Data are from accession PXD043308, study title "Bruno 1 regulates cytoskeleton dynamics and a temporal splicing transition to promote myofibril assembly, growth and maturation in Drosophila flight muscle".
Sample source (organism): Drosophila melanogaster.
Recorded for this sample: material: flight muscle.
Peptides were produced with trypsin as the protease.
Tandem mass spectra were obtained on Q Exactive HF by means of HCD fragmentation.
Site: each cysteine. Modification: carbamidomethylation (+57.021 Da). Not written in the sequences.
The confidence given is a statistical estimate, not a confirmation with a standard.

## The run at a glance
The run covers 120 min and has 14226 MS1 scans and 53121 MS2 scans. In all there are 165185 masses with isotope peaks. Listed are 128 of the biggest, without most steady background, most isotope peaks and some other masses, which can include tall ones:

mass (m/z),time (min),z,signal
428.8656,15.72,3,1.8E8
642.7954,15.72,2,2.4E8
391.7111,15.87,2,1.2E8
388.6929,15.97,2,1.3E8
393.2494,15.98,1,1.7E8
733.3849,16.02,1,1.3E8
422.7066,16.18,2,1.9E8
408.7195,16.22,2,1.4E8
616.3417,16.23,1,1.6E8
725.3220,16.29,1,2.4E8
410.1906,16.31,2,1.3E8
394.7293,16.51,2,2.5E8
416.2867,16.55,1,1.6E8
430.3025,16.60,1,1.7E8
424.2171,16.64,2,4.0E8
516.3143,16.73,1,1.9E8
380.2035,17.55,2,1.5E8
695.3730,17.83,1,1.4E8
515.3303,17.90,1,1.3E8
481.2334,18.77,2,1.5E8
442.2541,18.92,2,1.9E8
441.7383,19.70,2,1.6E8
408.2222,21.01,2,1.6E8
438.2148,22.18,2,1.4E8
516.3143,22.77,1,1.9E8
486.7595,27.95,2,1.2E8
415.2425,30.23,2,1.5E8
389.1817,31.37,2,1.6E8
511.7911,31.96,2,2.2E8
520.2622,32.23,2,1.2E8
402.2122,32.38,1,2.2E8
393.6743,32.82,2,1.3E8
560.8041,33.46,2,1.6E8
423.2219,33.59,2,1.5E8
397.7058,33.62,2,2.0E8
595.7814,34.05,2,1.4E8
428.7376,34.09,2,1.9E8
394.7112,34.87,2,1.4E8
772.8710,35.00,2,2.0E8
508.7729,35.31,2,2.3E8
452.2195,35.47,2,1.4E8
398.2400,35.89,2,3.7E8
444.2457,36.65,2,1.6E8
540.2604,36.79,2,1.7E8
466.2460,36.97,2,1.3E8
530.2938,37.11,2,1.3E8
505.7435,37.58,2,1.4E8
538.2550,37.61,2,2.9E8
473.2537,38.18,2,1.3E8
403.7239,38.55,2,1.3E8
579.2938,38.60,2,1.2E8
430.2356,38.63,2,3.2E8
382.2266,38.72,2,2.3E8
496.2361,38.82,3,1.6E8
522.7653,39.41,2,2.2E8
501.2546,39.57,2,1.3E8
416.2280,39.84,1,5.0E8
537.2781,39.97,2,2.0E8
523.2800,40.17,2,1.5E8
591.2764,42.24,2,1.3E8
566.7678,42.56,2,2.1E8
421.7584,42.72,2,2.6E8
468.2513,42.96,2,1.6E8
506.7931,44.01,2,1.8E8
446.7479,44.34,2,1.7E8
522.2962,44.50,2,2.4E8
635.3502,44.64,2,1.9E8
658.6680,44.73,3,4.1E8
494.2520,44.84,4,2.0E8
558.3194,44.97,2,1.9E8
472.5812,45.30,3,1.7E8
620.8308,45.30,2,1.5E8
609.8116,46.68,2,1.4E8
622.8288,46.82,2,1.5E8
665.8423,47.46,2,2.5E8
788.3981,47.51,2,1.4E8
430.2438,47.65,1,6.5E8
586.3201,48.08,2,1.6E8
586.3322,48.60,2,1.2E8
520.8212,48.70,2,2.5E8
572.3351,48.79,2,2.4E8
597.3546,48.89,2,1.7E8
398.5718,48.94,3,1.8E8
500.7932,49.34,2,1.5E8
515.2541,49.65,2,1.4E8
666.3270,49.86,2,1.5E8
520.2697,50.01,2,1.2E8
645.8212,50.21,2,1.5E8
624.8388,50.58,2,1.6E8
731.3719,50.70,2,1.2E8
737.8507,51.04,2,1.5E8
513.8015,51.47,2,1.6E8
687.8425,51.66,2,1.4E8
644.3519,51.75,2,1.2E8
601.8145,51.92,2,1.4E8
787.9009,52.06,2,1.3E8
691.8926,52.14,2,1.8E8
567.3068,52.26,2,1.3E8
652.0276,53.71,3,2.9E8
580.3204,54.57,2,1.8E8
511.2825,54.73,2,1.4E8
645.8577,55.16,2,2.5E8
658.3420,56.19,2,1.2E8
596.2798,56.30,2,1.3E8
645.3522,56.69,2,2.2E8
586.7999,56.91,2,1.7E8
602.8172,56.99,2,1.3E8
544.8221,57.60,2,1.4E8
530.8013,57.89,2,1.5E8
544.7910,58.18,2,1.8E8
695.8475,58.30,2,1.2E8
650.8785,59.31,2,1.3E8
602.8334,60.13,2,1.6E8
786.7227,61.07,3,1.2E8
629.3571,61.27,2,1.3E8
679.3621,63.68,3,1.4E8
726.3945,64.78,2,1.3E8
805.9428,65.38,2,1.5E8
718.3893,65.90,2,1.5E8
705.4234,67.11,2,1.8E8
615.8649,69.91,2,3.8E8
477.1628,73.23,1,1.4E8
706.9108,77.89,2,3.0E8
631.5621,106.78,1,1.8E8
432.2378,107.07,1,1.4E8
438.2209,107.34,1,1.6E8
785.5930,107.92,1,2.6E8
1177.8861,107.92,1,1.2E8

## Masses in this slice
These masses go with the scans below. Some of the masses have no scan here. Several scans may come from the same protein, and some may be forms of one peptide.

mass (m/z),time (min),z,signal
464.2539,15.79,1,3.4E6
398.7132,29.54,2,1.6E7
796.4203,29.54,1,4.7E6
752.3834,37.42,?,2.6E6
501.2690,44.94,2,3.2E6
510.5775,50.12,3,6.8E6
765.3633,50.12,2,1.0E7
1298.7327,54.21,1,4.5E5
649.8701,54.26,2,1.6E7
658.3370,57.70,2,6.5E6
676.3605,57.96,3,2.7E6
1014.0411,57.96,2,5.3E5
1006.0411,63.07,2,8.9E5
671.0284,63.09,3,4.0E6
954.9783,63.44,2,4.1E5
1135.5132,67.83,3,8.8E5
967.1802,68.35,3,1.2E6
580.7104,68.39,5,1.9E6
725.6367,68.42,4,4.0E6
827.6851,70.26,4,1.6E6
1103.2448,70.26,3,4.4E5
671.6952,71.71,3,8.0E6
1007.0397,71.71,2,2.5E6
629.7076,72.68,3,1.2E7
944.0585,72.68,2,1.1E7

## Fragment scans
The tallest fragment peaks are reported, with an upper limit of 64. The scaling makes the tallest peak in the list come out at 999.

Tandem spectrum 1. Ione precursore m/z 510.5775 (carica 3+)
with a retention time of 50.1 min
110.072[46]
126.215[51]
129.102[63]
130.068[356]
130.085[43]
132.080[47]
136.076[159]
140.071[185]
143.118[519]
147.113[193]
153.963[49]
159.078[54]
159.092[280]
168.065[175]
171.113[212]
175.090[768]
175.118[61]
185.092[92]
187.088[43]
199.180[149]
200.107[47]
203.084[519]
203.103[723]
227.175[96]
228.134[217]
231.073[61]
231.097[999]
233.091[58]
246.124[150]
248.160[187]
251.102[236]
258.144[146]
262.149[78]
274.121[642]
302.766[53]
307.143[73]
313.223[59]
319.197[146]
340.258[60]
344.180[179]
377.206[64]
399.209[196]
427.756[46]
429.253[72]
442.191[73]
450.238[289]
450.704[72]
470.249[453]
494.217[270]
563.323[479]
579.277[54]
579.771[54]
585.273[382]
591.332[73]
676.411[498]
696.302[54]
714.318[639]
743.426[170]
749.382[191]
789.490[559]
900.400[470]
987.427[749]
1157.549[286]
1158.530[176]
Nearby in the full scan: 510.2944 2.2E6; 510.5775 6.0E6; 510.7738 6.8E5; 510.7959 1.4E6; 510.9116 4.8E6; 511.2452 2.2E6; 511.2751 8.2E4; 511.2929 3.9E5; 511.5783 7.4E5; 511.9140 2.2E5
Fragment assignments:
110.072 imm. H
143.118 internal-AV-CO
159.092 imm. W
171.113 internal-AV
175.090 a2+
175.118 y1+
200.107 y3++
203.084 b2+
228.134 internal-AVG
246.124 a3+
258.144 internal-GLS
262.149 y2+
274.121 b3+
399.209 y3+
442.191 y7-NH3++
450.704 y7++
470.249 y4+
494.217 y8++
579.277 y10++
585.273 y5+
696.302 y6-H2O+
714.318 y6+
900.400 y7+
987.427 y8+
1157.549 y10+
Hits: {"MAAVGLSWEDAHSR": 0.99}
Protein: Fatty acid synthase (FASN1, B7Z001)
Likely interfering peptide: TEIIIMATK (2+, m/z 510.29): y1+ 147.113, b2+ 231.097, y2+ 248.160, y3+ 319.197, b3+ 344.180, y4+ 450.238, y5+ 563.323, y7+ 789.490

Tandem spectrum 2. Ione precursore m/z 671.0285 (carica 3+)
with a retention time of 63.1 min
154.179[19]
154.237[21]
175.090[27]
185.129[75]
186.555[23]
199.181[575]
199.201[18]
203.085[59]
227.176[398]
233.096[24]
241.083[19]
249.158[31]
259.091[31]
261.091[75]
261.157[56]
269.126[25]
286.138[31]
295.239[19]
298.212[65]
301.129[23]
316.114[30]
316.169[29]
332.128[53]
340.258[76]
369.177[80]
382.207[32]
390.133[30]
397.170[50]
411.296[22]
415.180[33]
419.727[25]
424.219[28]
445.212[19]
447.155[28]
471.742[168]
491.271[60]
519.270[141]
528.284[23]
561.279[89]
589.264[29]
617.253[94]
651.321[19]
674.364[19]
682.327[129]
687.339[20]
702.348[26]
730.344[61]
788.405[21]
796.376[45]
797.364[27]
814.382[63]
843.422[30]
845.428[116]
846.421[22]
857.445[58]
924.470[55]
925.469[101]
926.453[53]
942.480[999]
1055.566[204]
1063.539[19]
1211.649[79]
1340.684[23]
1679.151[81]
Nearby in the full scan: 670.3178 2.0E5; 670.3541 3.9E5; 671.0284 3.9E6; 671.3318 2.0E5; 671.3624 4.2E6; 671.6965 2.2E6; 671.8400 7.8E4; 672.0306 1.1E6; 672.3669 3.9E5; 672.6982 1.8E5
Fragment assignments:
175.090 internal-AM-CO
185.129 internal-IA
199.181 a2+
203.085 internal-AM
227.176 b2+
233.096 internal-ME-CO
241.083 internal-EE-H2O
259.091 internal-EE
261.091 internal-ME
261.157 y2+
269.126 internal-PGN
286.138 internal-EGV
298.212 internal-LIA
301.129 internal-HY
316.114 internal-EEG
316.169 internal-IAM
332.128 internal-AME
340.258 b3+
382.207 internal-IPGN
390.133 internal-MEE
411.296 b4+
415.180 internal-EEGV
424.219 y3+
445.212 internal-IAME
447.155 internal-MEEG
471.742 y8++
519.270 internal-PGNLH
528.284 y9++
561.279 y4+
674.364 y5+
682.327 internal-PGNLHY
788.405 y6+
845.428 y7+
857.445 b8+
924.470 b17-NH3++
942.480 y8+
1055.566 y9+
1211.649 y11+
1340.684 y12+
Hits: {"ILIAMEEGVIPGNLHYNK": 0.99}
Protein: Fatty acid synthase (FASN1, B7Z001)

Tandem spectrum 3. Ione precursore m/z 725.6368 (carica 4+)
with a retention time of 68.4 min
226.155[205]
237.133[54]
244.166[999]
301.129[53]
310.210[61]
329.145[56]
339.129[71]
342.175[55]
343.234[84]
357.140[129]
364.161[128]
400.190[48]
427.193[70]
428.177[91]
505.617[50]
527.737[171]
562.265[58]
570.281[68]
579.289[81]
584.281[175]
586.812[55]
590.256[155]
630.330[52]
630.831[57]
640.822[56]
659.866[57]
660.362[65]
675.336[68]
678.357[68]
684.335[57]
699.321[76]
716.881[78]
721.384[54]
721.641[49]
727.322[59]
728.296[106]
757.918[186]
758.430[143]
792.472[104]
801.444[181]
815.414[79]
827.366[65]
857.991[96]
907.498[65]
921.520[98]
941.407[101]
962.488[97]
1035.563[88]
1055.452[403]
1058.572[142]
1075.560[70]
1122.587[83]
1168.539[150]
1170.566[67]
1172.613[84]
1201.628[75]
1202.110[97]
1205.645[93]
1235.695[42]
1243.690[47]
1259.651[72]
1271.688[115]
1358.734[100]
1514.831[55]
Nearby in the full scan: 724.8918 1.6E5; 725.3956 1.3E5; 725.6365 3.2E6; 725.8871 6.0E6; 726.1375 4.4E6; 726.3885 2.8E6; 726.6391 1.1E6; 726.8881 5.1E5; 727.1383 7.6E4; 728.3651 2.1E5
Fragment assignments:
226.155 y2-H2O+
237.133 internal-HV
244.166 y2+
301.129 internal-YH
310.210 internal-PVL
342.175 internal-NNL
343.234 y3+
357.140 b4-NH3+
364.161 b7-H2O++
427.193 b5-H2O+
428.177 b5-NH3+
505.617 y13+++
527.737 b10-H2O++
584.281 b11-H2O++
590.256 b6-H2O+
640.822 b12-H2O++
659.866 y11++
660.362 y11++ iso1
684.335 b13-H2O++
721.384 precursor-NH3++++
721.641 precursor-NH3++++ iso1
727.322 b7-H2O+
728.296 b7-NH3+
757.918 y13++
792.472 y7+
801.444 y14++
827.366 b8-NH3+
857.991 y15++
921.520 y8+
941.407 b9-NH3+
1055.452 b10-NH3+
1058.572 y9+
1168.539 b11-NH3+
1201.628 b22-H2O++
1202.110 b22-NH3++
1205.645 y10+
1514.831 y13+
Hits: {"QSSAAYHVNNLLSPVLFHEALQHVPK": 0.90}
Protein: Fatty acid synthase (FASN1, B7Z001)

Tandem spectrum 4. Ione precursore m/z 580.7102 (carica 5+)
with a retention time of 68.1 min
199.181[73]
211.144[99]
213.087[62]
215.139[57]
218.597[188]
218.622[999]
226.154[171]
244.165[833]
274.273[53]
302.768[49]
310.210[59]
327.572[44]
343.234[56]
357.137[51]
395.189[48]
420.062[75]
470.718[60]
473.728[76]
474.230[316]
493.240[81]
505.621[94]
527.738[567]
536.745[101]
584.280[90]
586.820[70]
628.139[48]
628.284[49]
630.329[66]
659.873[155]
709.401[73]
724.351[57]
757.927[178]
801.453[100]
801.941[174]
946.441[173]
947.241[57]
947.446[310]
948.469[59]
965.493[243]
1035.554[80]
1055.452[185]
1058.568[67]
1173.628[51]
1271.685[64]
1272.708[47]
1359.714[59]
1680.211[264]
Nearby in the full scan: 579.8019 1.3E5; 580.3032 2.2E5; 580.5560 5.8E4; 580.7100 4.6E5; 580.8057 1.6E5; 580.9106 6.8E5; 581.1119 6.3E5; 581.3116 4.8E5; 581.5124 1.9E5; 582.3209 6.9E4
Same neutral mass as scan 3, in a different charge state and at about the same time. The peaks in common include scan 3's y2+, y3+, y9+, y11++, y13++ and y13+++.
Fragment assignments:
226.154 y2-H2O+
244.165 y2+
310.210 internal-PVL
343.234 y3+
357.137 b4-NH3+
470.718 b9-H2O++
505.621 y13+++
527.738 b10-H2O++
536.745 b10++
584.280 b11-H2O++
659.873 y11++
709.401 y12++
757.927 y13++
1055.452 b10-NH3+
1058.568 y9+
Hits: {"QSSAAYHVNNLLSPVLFHEALQHVPK": 0.90}
Protein: Fatty acid synthase (FASN1, B7Z001)

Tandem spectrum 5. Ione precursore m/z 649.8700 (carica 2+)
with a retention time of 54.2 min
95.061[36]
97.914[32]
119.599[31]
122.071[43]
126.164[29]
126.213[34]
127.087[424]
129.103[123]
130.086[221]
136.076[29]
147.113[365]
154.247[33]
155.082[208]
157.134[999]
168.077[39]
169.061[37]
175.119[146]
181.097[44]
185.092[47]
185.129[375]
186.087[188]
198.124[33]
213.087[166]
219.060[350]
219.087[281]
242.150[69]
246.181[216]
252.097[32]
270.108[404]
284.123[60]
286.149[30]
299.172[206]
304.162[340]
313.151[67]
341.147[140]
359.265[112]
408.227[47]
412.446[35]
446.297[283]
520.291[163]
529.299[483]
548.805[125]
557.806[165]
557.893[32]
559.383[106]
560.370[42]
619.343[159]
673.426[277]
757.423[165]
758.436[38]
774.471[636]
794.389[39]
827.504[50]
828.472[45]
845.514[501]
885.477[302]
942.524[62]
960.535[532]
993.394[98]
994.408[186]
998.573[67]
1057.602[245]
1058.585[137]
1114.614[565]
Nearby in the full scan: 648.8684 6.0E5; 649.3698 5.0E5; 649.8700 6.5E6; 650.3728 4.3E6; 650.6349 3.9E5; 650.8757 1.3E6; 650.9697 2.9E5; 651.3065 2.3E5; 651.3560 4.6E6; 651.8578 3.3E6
Fragment assignments:
127.087 internal-GP-CO
129.103 y1-H2O+
130.086 y1-NH3+
147.113 y1+
155.082 internal-GP
157.134 a2+
185.092 internal-PD-CO
185.129 b2+
213.087 internal-PD
242.150 b3+
246.181 y2+
270.108 internal-GPD
284.123 internal-PDA
341.147 internal-GPDA
359.265 y3+
446.297 y4+
520.291 y10-H2O++
529.299 y10++
548.805 y11-H2O++
557.806 y11++
559.383 y5+
673.426 y6+
774.471 y7+
827.504 y8-H2O+
845.514 y8+
942.524 y9-H2O+
960.535 y9+
1114.614 y11+
Hits: {"ALGPDATNLSLVK": 0.99}
Protein: Fatty acid synthase (FASN1, B7Z001)

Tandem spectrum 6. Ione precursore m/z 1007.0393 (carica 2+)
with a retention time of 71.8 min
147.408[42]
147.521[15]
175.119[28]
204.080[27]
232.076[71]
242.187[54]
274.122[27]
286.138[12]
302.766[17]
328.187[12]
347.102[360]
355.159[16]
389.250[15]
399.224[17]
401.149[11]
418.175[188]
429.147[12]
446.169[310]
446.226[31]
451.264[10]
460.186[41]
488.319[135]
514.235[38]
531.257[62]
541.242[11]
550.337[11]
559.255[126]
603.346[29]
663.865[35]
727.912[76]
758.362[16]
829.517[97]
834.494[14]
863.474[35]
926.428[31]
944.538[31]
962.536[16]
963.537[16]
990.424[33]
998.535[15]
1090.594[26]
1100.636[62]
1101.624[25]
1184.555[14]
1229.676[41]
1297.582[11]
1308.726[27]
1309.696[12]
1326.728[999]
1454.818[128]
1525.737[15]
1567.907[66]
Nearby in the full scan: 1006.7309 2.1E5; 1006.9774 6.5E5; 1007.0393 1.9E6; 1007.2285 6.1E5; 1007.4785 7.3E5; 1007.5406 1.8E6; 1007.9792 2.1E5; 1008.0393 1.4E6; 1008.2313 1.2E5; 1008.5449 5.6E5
Fragment assignments:
175.119 y1+
204.080 a2+
232.076 b2+
242.187 internal-LK
286.138 internal-ADV
328.187 internal-DVL
347.102 b3+
389.250 y3+
399.224 internal-ADVL
418.175 a4+
446.169 b4+
488.319 y4+
531.257 a5+
541.242 b5-H2O+
559.255 b5+
603.346 y5+
663.865 y12++
727.912 y13++
829.517 y7+
944.538 y8+
998.535 precursor-NH3++
1100.636 y10+
1184.555 b11+
1229.676 y11+
1308.726 y12-H2O+
1309.696 y12-NH3+
1326.728 y12+
1454.818 y13+
1525.737 b14+
1567.907 y14+
Hits: {"CADVLKPEGVDLIDVLTR": 0.99}
Protein: Fatty acid synthase (FASN1, B7Z001)

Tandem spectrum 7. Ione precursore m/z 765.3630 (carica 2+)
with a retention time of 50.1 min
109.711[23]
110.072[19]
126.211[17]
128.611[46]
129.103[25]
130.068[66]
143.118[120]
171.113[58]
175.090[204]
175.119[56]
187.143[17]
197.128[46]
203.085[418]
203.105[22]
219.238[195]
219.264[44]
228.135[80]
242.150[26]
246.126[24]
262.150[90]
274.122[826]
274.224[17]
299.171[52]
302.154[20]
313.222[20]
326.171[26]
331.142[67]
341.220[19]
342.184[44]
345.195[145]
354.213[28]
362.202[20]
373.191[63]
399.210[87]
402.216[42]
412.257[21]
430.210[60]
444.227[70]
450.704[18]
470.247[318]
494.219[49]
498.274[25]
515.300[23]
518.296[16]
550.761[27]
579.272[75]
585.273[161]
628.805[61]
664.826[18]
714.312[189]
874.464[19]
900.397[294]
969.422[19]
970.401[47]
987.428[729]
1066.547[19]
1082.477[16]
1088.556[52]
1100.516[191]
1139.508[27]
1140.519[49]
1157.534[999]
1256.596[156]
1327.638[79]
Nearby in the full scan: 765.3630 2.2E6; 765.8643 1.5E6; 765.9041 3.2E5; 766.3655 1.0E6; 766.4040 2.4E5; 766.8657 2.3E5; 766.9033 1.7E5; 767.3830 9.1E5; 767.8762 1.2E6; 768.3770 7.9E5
Same neutral mass as scan 1, in a different charge state and at about the same time. The peaks in common include scan 1's y5+, y6+, y7+, y7++, y8+, y8++, y10+ and y10++.
Fragment assignments:
110.072 imm. H
143.118 internal-AV-CO
171.113 internal-AV
175.090 a2+
175.119 y1+
203.085 b2+
228.135 internal-AVG
242.150 internal-AAV
246.126 a3+
262.150 y2+
274.122 b3+
299.171 internal-AAVG
341.220 internal-AVGL
345.195 a4+
373.191 b4+
399.210 y3+
402.216 a5+
430.210 b5+
444.227 internal-GLSW
450.704 y7++
470.247 y4+
494.219 y8++
550.761 y9++
579.272 y10++
585.273 y5+
628.805 y11++
714.312 y6+
900.397 y7+
969.422 y8-H2O+
970.401 y8-NH3+
987.428 y8+
1100.516 y9+
1140.519 y10-NH3+
1157.534 y10+
1256.596 y11+
1327.638 y12+
Hits: {"MAAVGLSWEDAHSR": 0.99}
Protein: Fatty acid synthase (FASN1, B7Z001)

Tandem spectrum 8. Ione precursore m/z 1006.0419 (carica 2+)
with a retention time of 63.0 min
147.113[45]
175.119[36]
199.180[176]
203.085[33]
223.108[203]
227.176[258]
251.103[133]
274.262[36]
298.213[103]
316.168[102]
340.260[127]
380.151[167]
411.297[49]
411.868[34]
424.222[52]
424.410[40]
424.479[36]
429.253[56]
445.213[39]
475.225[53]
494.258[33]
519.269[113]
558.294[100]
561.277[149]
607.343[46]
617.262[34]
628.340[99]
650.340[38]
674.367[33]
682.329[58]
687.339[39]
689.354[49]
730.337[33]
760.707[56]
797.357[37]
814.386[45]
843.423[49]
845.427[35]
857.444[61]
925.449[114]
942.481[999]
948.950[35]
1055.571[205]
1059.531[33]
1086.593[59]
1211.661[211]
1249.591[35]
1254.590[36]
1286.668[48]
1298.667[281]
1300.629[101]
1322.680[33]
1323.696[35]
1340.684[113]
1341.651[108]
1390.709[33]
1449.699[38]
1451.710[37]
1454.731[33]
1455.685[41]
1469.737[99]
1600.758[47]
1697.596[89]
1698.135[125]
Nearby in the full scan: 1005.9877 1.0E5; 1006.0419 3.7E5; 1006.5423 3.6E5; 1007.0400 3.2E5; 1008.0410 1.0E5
Same neutral mass as scan 2, at another charge and at about the same time. Shared peaks include that scan's y3+, y4+, y5+, y7+, y8+, y9+, y11+ and y12+.
Fragment assignments:
147.113 y1+
199.180 a2+
203.085 internal-AM
227.176 b2+
298.213 internal-LIA
316.168 internal-IAM
340.260 b3+
411.297 b4+
424.222 y3+
429.253 internal-LIAM
445.213 internal-IAME
519.269 internal-PGNLH
561.277 y4+
674.367 y5+
682.329 internal-PGNLHY
845.427 y7+
857.444 b8+
925.449 y8-NH3+
942.481 y8+
1055.571 y9+
1211.661 y11+
1322.680 y12-H2O+
1340.684 y12+
1469.737 y13+
Hits: {"ILIAMEEGVIPGNLHYNK": 0.99}
Protein: Fatty acid synthase (FASN1, B7Z001)

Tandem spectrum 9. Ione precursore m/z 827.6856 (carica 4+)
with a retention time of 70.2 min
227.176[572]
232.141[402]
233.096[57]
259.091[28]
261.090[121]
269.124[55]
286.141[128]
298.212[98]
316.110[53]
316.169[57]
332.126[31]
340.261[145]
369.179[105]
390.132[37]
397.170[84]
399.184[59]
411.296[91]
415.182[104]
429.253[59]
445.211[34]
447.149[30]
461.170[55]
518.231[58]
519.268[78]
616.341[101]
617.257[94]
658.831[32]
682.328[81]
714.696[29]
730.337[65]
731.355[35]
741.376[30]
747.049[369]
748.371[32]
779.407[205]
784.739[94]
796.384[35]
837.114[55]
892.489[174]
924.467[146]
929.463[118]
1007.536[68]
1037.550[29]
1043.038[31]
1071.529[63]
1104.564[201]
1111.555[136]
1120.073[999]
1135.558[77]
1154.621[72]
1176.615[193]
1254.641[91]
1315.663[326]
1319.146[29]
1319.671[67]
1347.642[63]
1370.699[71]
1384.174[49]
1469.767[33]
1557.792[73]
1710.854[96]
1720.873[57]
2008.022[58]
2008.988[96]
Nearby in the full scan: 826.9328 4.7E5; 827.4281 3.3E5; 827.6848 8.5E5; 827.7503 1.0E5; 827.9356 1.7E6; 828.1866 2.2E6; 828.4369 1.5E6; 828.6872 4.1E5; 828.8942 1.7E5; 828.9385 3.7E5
Compared with scan 8, this peptide measures about 1296.64 Da heavier. The peaks in common include that scan's b2+, b3+ and b4+. Shifted by that mass: that scan's y3+ to 1720.873 (y15+ here).
Fragment assignments:
227.176 b2+
232.141 y2+
233.096 internal-ME-CO
259.091 internal-EE
261.090 internal-ME
269.124 internal-PGN
286.141 internal-EGV
298.212 internal-LIA
316.169 internal-IAM
332.126 internal-AME
340.261 b3+
390.132 internal-MEE
411.296 b4+
415.182 internal-EEGV
429.253 internal-LIAM
445.211 internal-IAME
461.170 internal-AMEE
519.268 internal-PGNLH
616.341 y6+
682.328 internal-PGNLHY
714.696 y19+++
747.049 y20+++
779.407 y7+
784.739 y21+++
892.489 y8+
924.467 b17-NH3++
929.463 y16++
1007.536 y9+
1043.038 y18++
1071.529 y19++
1104.564 y10+
1111.555 y20-NH3++
1120.073 y20++
1176.615 y21++
1254.641 y23++
1315.663 y12+
1557.792 y14+
1720.873 y15+
Hits: {"ILIAMEEGVIPGNLHYNKPNPDLYGLVDGR": 0.99}
Protein: Fatty acid synthase (FASN1, B7Z001)

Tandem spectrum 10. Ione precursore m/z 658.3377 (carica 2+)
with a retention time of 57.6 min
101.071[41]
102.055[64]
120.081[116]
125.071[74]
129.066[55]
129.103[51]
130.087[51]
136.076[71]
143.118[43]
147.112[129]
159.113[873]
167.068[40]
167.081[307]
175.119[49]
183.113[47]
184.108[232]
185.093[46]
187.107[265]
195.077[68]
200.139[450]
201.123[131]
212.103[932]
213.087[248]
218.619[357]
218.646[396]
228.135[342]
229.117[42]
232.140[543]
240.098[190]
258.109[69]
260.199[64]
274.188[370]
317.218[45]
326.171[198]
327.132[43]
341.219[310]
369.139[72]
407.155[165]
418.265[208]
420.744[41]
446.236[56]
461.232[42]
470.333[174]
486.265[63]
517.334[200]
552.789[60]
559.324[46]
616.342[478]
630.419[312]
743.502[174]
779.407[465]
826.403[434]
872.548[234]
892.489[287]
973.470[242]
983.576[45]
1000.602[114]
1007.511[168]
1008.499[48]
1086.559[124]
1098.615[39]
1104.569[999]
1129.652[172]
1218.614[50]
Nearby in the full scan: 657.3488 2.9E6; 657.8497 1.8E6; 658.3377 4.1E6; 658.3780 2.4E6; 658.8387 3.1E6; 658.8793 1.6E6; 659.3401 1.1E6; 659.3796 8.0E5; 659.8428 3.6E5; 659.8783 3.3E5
Against scan 9, the neutral mass is about 1992.05 Da lighter. The peaks in common include scan 9's y2+, y6+, y7+, y8+ and y10+.
Fragment assignments:
136.076 imm. Y
175.119 y1+
184.108 a2+
195.077 b2-NH3+
212.103 b2+
232.140 y2+
326.171 internal-PDL
327.132 internal-NPD
407.155 b4-NH3+
446.236 y4+
552.789 y10++
559.324 y5+
616.342 y6+
779.407 y7+
892.489 y8+
1007.511 y9+
1086.559 y10-H2O+
1104.569 y10+
1218.614 y11+
Hits: {"PNPDLYGLVDGR": 0.99}
Protein: Fatty acid synthase (FASN1, B7Z001)

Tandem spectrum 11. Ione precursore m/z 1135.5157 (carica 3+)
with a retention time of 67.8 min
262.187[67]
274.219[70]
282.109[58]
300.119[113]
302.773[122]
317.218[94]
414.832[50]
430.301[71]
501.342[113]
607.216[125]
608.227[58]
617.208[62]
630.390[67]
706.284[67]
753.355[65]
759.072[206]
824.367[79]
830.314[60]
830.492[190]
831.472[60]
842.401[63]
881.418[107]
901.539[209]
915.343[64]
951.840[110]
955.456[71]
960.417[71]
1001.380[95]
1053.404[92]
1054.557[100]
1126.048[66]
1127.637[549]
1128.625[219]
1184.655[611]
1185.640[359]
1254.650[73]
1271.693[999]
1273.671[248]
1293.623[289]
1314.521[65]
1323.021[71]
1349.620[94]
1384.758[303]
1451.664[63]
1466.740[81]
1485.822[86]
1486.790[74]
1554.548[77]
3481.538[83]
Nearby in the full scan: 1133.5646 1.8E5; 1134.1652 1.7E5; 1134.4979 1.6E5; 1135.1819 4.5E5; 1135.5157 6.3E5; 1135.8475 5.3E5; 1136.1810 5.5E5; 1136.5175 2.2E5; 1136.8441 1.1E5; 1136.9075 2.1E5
Fragment assignments:
282.109 internal-PSD-H2O
300.119 internal-PSD
317.218 y3+
430.301 y4+
501.342 y5+
607.216 internal-PSDCF
630.390 y6+
706.284 b6+
830.492 y8+
901.539 y9+
1001.380 b17-H2O++
1127.637 y11+
1184.655 y12+
1254.650 y13-NH3+
1271.693 y13+
1349.620 y25++
1384.758 y14+
1485.822 y15+
Hits: {"VPSDCFPVCHNSEDNCTISGPEASIEALVAK with an M+1 precursor": 0.85}
Protein: Fatty acid synthase (FASN1, B7Z001)

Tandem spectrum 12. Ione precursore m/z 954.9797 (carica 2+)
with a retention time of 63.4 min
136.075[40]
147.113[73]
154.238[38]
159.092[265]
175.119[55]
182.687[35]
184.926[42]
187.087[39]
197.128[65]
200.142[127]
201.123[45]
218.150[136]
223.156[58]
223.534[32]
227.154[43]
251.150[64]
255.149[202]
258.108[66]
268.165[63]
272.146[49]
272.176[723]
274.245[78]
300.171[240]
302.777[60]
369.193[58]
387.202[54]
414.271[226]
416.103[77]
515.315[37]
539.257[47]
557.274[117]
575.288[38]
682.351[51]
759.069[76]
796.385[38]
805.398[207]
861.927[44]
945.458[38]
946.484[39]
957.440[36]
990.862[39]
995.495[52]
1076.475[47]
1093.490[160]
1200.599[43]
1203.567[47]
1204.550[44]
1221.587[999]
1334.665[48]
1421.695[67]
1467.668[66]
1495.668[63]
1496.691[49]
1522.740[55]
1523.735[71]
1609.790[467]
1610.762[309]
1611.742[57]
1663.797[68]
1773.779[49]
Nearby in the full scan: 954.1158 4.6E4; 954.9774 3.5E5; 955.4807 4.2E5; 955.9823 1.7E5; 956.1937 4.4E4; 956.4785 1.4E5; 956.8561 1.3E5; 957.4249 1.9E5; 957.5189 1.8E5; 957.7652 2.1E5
Fragment assignments:
147.113 y1+
159.092 imm. W
197.128 internal-PV
201.123 y2-NH3+
218.150 y2+
268.165 internal-PVA
272.176 a2+
300.171 b2+
369.193 b3-H2O+
387.202 b3+
414.271 y4+
515.315 y5+
557.274 b5-H2O+
575.288 b5+
796.385 y15-H2O++
805.398 y15++
861.927 y16++
1203.567 y11-H2O+
1204.550 y11-NH3+
1221.587 y11+
1334.665 y12+
1421.695 y13+
1495.668 b13+
1522.740 y14+
1523.735 y14+ iso1
1609.790 y15+
Hits: {"WISTSIPESAWNTPVAK, carrying a sodium ion in place of a proton (+21.982 Da) at an undetermined site": 0.90}
Protein: Fatty acid synthase (FASN1, B7Z001)

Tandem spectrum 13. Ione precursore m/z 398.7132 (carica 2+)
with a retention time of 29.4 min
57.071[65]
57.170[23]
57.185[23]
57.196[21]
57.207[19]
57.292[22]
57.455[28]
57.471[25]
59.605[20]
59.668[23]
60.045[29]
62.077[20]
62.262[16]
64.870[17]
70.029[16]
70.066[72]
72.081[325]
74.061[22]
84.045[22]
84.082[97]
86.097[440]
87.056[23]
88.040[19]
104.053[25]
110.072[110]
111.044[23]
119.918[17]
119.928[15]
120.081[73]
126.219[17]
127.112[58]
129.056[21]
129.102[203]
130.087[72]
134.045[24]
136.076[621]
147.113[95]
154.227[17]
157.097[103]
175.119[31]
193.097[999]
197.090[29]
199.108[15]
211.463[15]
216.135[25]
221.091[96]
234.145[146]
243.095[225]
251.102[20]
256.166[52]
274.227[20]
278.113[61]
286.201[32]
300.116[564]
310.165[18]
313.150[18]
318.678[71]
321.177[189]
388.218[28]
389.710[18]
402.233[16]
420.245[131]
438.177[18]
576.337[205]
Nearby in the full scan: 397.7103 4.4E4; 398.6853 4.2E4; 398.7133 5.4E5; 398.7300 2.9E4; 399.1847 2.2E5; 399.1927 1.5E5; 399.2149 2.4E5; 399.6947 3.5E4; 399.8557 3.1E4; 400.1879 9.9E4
Fragment assignments:
60.045 imm. S
72.081 imm. V
84.082 imm. K-NH3
129.102 y1-H2O+
130.087 y1-NH3+
136.076 imm. Y
147.113 y1+
157.097 internal-GV
193.097 a2+
216.135 y2-H2O+
221.091 b2+
234.145 y2+
256.166 internal-GVV
278.113 b3+
321.177 y3+
389.710 precursor-H2O++
402.233 y4-H2O+
420.245 y4+
576.337 y6+
Hits: {"GYGVVSSK": 0.99}
Protein: Fatty acid synthase (FASN1, B7Z001)

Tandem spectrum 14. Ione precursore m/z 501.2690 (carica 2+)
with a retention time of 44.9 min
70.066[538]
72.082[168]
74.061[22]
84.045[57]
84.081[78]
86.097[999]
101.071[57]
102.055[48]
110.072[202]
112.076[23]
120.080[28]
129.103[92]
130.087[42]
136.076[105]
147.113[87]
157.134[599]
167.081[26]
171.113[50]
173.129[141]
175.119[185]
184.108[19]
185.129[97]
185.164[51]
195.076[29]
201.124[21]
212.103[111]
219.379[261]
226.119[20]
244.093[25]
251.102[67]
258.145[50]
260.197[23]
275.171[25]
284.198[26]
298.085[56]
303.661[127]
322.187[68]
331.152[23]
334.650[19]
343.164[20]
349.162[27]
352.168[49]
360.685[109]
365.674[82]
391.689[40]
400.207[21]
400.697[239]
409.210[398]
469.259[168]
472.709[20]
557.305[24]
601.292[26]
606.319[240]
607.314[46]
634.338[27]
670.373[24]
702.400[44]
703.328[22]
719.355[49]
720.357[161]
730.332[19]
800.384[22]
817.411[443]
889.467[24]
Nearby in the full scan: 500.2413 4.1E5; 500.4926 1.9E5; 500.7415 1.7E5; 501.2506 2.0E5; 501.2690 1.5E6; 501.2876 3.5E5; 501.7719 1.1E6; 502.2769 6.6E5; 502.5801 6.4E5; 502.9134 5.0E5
Fragment assignments:
70.066 imm. P
86.097 imm. L/I
110.072 imm. H
120.080 imm. F
157.134 a2+
175.119 y1+
184.108 internal-PN-CO
185.129 b2+
212.103 internal-PN
303.661 y4++
322.187 y2+
349.162 internal-PNH
352.168 y5-NH3++
360.685 y5++
400.697 y6-NH3++
409.210 y6++
469.259 y3+
606.319 y4+
703.328 y5-NH3+
720.357 y5+
800.384 y6-NH3+
817.411 y6+
Hits: {"AIPNHFFR": 0.99}
Protein: Fatty acid synthase (FASN1, B7Z001)

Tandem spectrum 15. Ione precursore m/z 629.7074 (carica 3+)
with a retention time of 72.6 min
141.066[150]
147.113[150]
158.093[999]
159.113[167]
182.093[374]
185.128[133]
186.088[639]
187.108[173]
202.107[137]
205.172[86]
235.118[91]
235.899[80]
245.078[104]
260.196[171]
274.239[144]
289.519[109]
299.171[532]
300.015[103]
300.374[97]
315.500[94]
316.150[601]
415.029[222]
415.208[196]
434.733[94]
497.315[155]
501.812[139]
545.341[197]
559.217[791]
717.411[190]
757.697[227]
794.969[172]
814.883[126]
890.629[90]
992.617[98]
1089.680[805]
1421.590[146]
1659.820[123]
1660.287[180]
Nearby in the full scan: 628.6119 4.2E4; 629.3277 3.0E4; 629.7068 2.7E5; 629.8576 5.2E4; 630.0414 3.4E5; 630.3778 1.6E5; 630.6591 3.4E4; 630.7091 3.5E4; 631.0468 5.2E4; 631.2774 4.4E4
Fragment assignments:
147.113 y1+
158.093 a2+
159.113 internal-SV-CO
185.128 internal-AI
186.088 b2+
187.108 internal-SV
235.118 internal-PH
260.196 y2+
299.171 b3+
316.150 internal-SVE
545.341 y10++
794.969 y15++
992.617 y9+
1089.680 y10+
Hits: {"NAISVEIAPHGLLQAILK": 0.90}
Protein: Fatty acid synthase (FASN1, B7Z001)

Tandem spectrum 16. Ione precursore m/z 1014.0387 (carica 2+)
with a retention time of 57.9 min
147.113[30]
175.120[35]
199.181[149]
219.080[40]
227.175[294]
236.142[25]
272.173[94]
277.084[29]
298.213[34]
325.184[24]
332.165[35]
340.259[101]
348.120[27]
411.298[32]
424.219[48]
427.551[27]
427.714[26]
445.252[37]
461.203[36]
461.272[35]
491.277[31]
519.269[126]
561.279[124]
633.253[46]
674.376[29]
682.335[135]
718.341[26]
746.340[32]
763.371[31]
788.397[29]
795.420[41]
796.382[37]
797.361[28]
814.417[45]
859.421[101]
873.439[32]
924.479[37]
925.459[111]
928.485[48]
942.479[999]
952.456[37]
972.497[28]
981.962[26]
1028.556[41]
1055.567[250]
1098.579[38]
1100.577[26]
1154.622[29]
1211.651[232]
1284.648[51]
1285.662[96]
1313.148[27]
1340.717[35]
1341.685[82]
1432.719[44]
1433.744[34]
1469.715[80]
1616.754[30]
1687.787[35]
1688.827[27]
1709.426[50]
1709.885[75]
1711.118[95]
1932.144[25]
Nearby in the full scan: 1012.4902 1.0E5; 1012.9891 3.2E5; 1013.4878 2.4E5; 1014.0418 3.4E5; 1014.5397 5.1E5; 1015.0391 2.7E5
Against scan 8, this peptide measures about 15.99 Da heavier. Recurring here: scan 8's b4+, y1+, y3+, y4+, y8+, y9+, y11+ and y13+. Shifted by that mass: scan 8's b8+ to 873.439.
Fragment assignments:
147.113 y1+
199.181 a2+
219.080 internal-AM[+15.9949]
227.175 b2+
277.084 internal-M[+15.9949]E
298.213 internal-LIA
332.165 internal-IAM[+15.9949]
340.259 b3+
348.120 internal-AM[+15.9949]E
411.298 b4+
424.219 y3+
461.203 internal-IAM[+15.9949]E
519.269 internal-PGNLH
561.279 y4+
682.335 internal-PGNLHY
788.397 y6+
873.439 b8+
925.459 y8-NH3+
942.479 y8+
972.497 b9+
1055.567 y9+
1154.622 y10+
1211.651 y11+
1340.717 y12+
1469.715 y13+
1616.754 y14+
1687.787 y15+
Hits: {"ILIAM[+15.9949]EEGVIPGNLHYNK": 0.99}
Protein: Fatty acid synthase (FASN1, B7Z001)

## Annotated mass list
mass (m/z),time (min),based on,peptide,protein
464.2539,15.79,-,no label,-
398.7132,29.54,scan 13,GYGVVSSK,FASN1
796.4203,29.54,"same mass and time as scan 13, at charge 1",GYGVVSSK,FASN1
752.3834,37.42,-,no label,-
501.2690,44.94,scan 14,AIPNHFFR,FASN1
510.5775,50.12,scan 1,MAAVGLSWEDAHSR,FASN1
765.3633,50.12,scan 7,MAAVGLSWEDAHSR,FASN1
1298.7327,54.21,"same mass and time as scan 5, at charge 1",ALGPDATNLSLVK,FASN1
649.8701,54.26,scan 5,ALGPDATNLSLVK,FASN1
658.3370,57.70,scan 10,PNPDLYGLVDGR,FASN1
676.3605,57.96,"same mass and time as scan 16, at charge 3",ILIAM[+15.9949]EEGVIPGNLHYNK,FASN1
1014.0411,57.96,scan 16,ILIAM[+15.9949]EEGVIPGNLHYNK,FASN1
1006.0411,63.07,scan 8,ILIAMEEGVIPGNLHYNK,FASN1
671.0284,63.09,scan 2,ILIAMEEGVIPGNLHYNK,FASN1
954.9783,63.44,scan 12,WISTSIPESAWNTPVAK with a sodium ion in place of a proton (+21.982 Da); the site is not settled,FASN1
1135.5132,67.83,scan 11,VPSDCFPVCHNSEDNCTISGPEASIEALVAK with an M+1 precursor,FASN1
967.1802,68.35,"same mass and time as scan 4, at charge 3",QSSAAYHVNNLLSPVLFHEALQHVPK,FASN1
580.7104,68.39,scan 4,QSSAAYHVNNLLSPVLFHEALQHVPK,FASN1
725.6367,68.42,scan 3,QSSAAYHVNNLLSPVLFHEALQHVPK,FASN1
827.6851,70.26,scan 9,ILIAMEEGVIPGNLHYNKPNPDLYGLVDGR,FASN1
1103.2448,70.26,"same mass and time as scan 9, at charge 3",ILIAMEEGVIPGNLHYNKPNPDLYGLVDGR,FASN1
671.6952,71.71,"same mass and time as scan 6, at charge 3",CADVLKPEGVDLIDVLTR,FASN1
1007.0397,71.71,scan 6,CADVLKPEGVDLIDVLTR,FASN1
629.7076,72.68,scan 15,NAISVEIAPHGLLQAILK,FASN1
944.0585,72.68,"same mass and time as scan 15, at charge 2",NAISVEIAPHGLLQAILK,FASN1

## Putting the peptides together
- Scans 1, 2, 3, 4, 5, 6, 7, 8, 9, 10, 11, 12, 13, 14, 15 and 16: 12 peptides of Fatty acid synthase (FASN1, B7Z001). These scans cover residues 484-513, 600-615, 663-680, 760-804, 852-912 and 914-926 of its 2540 residues.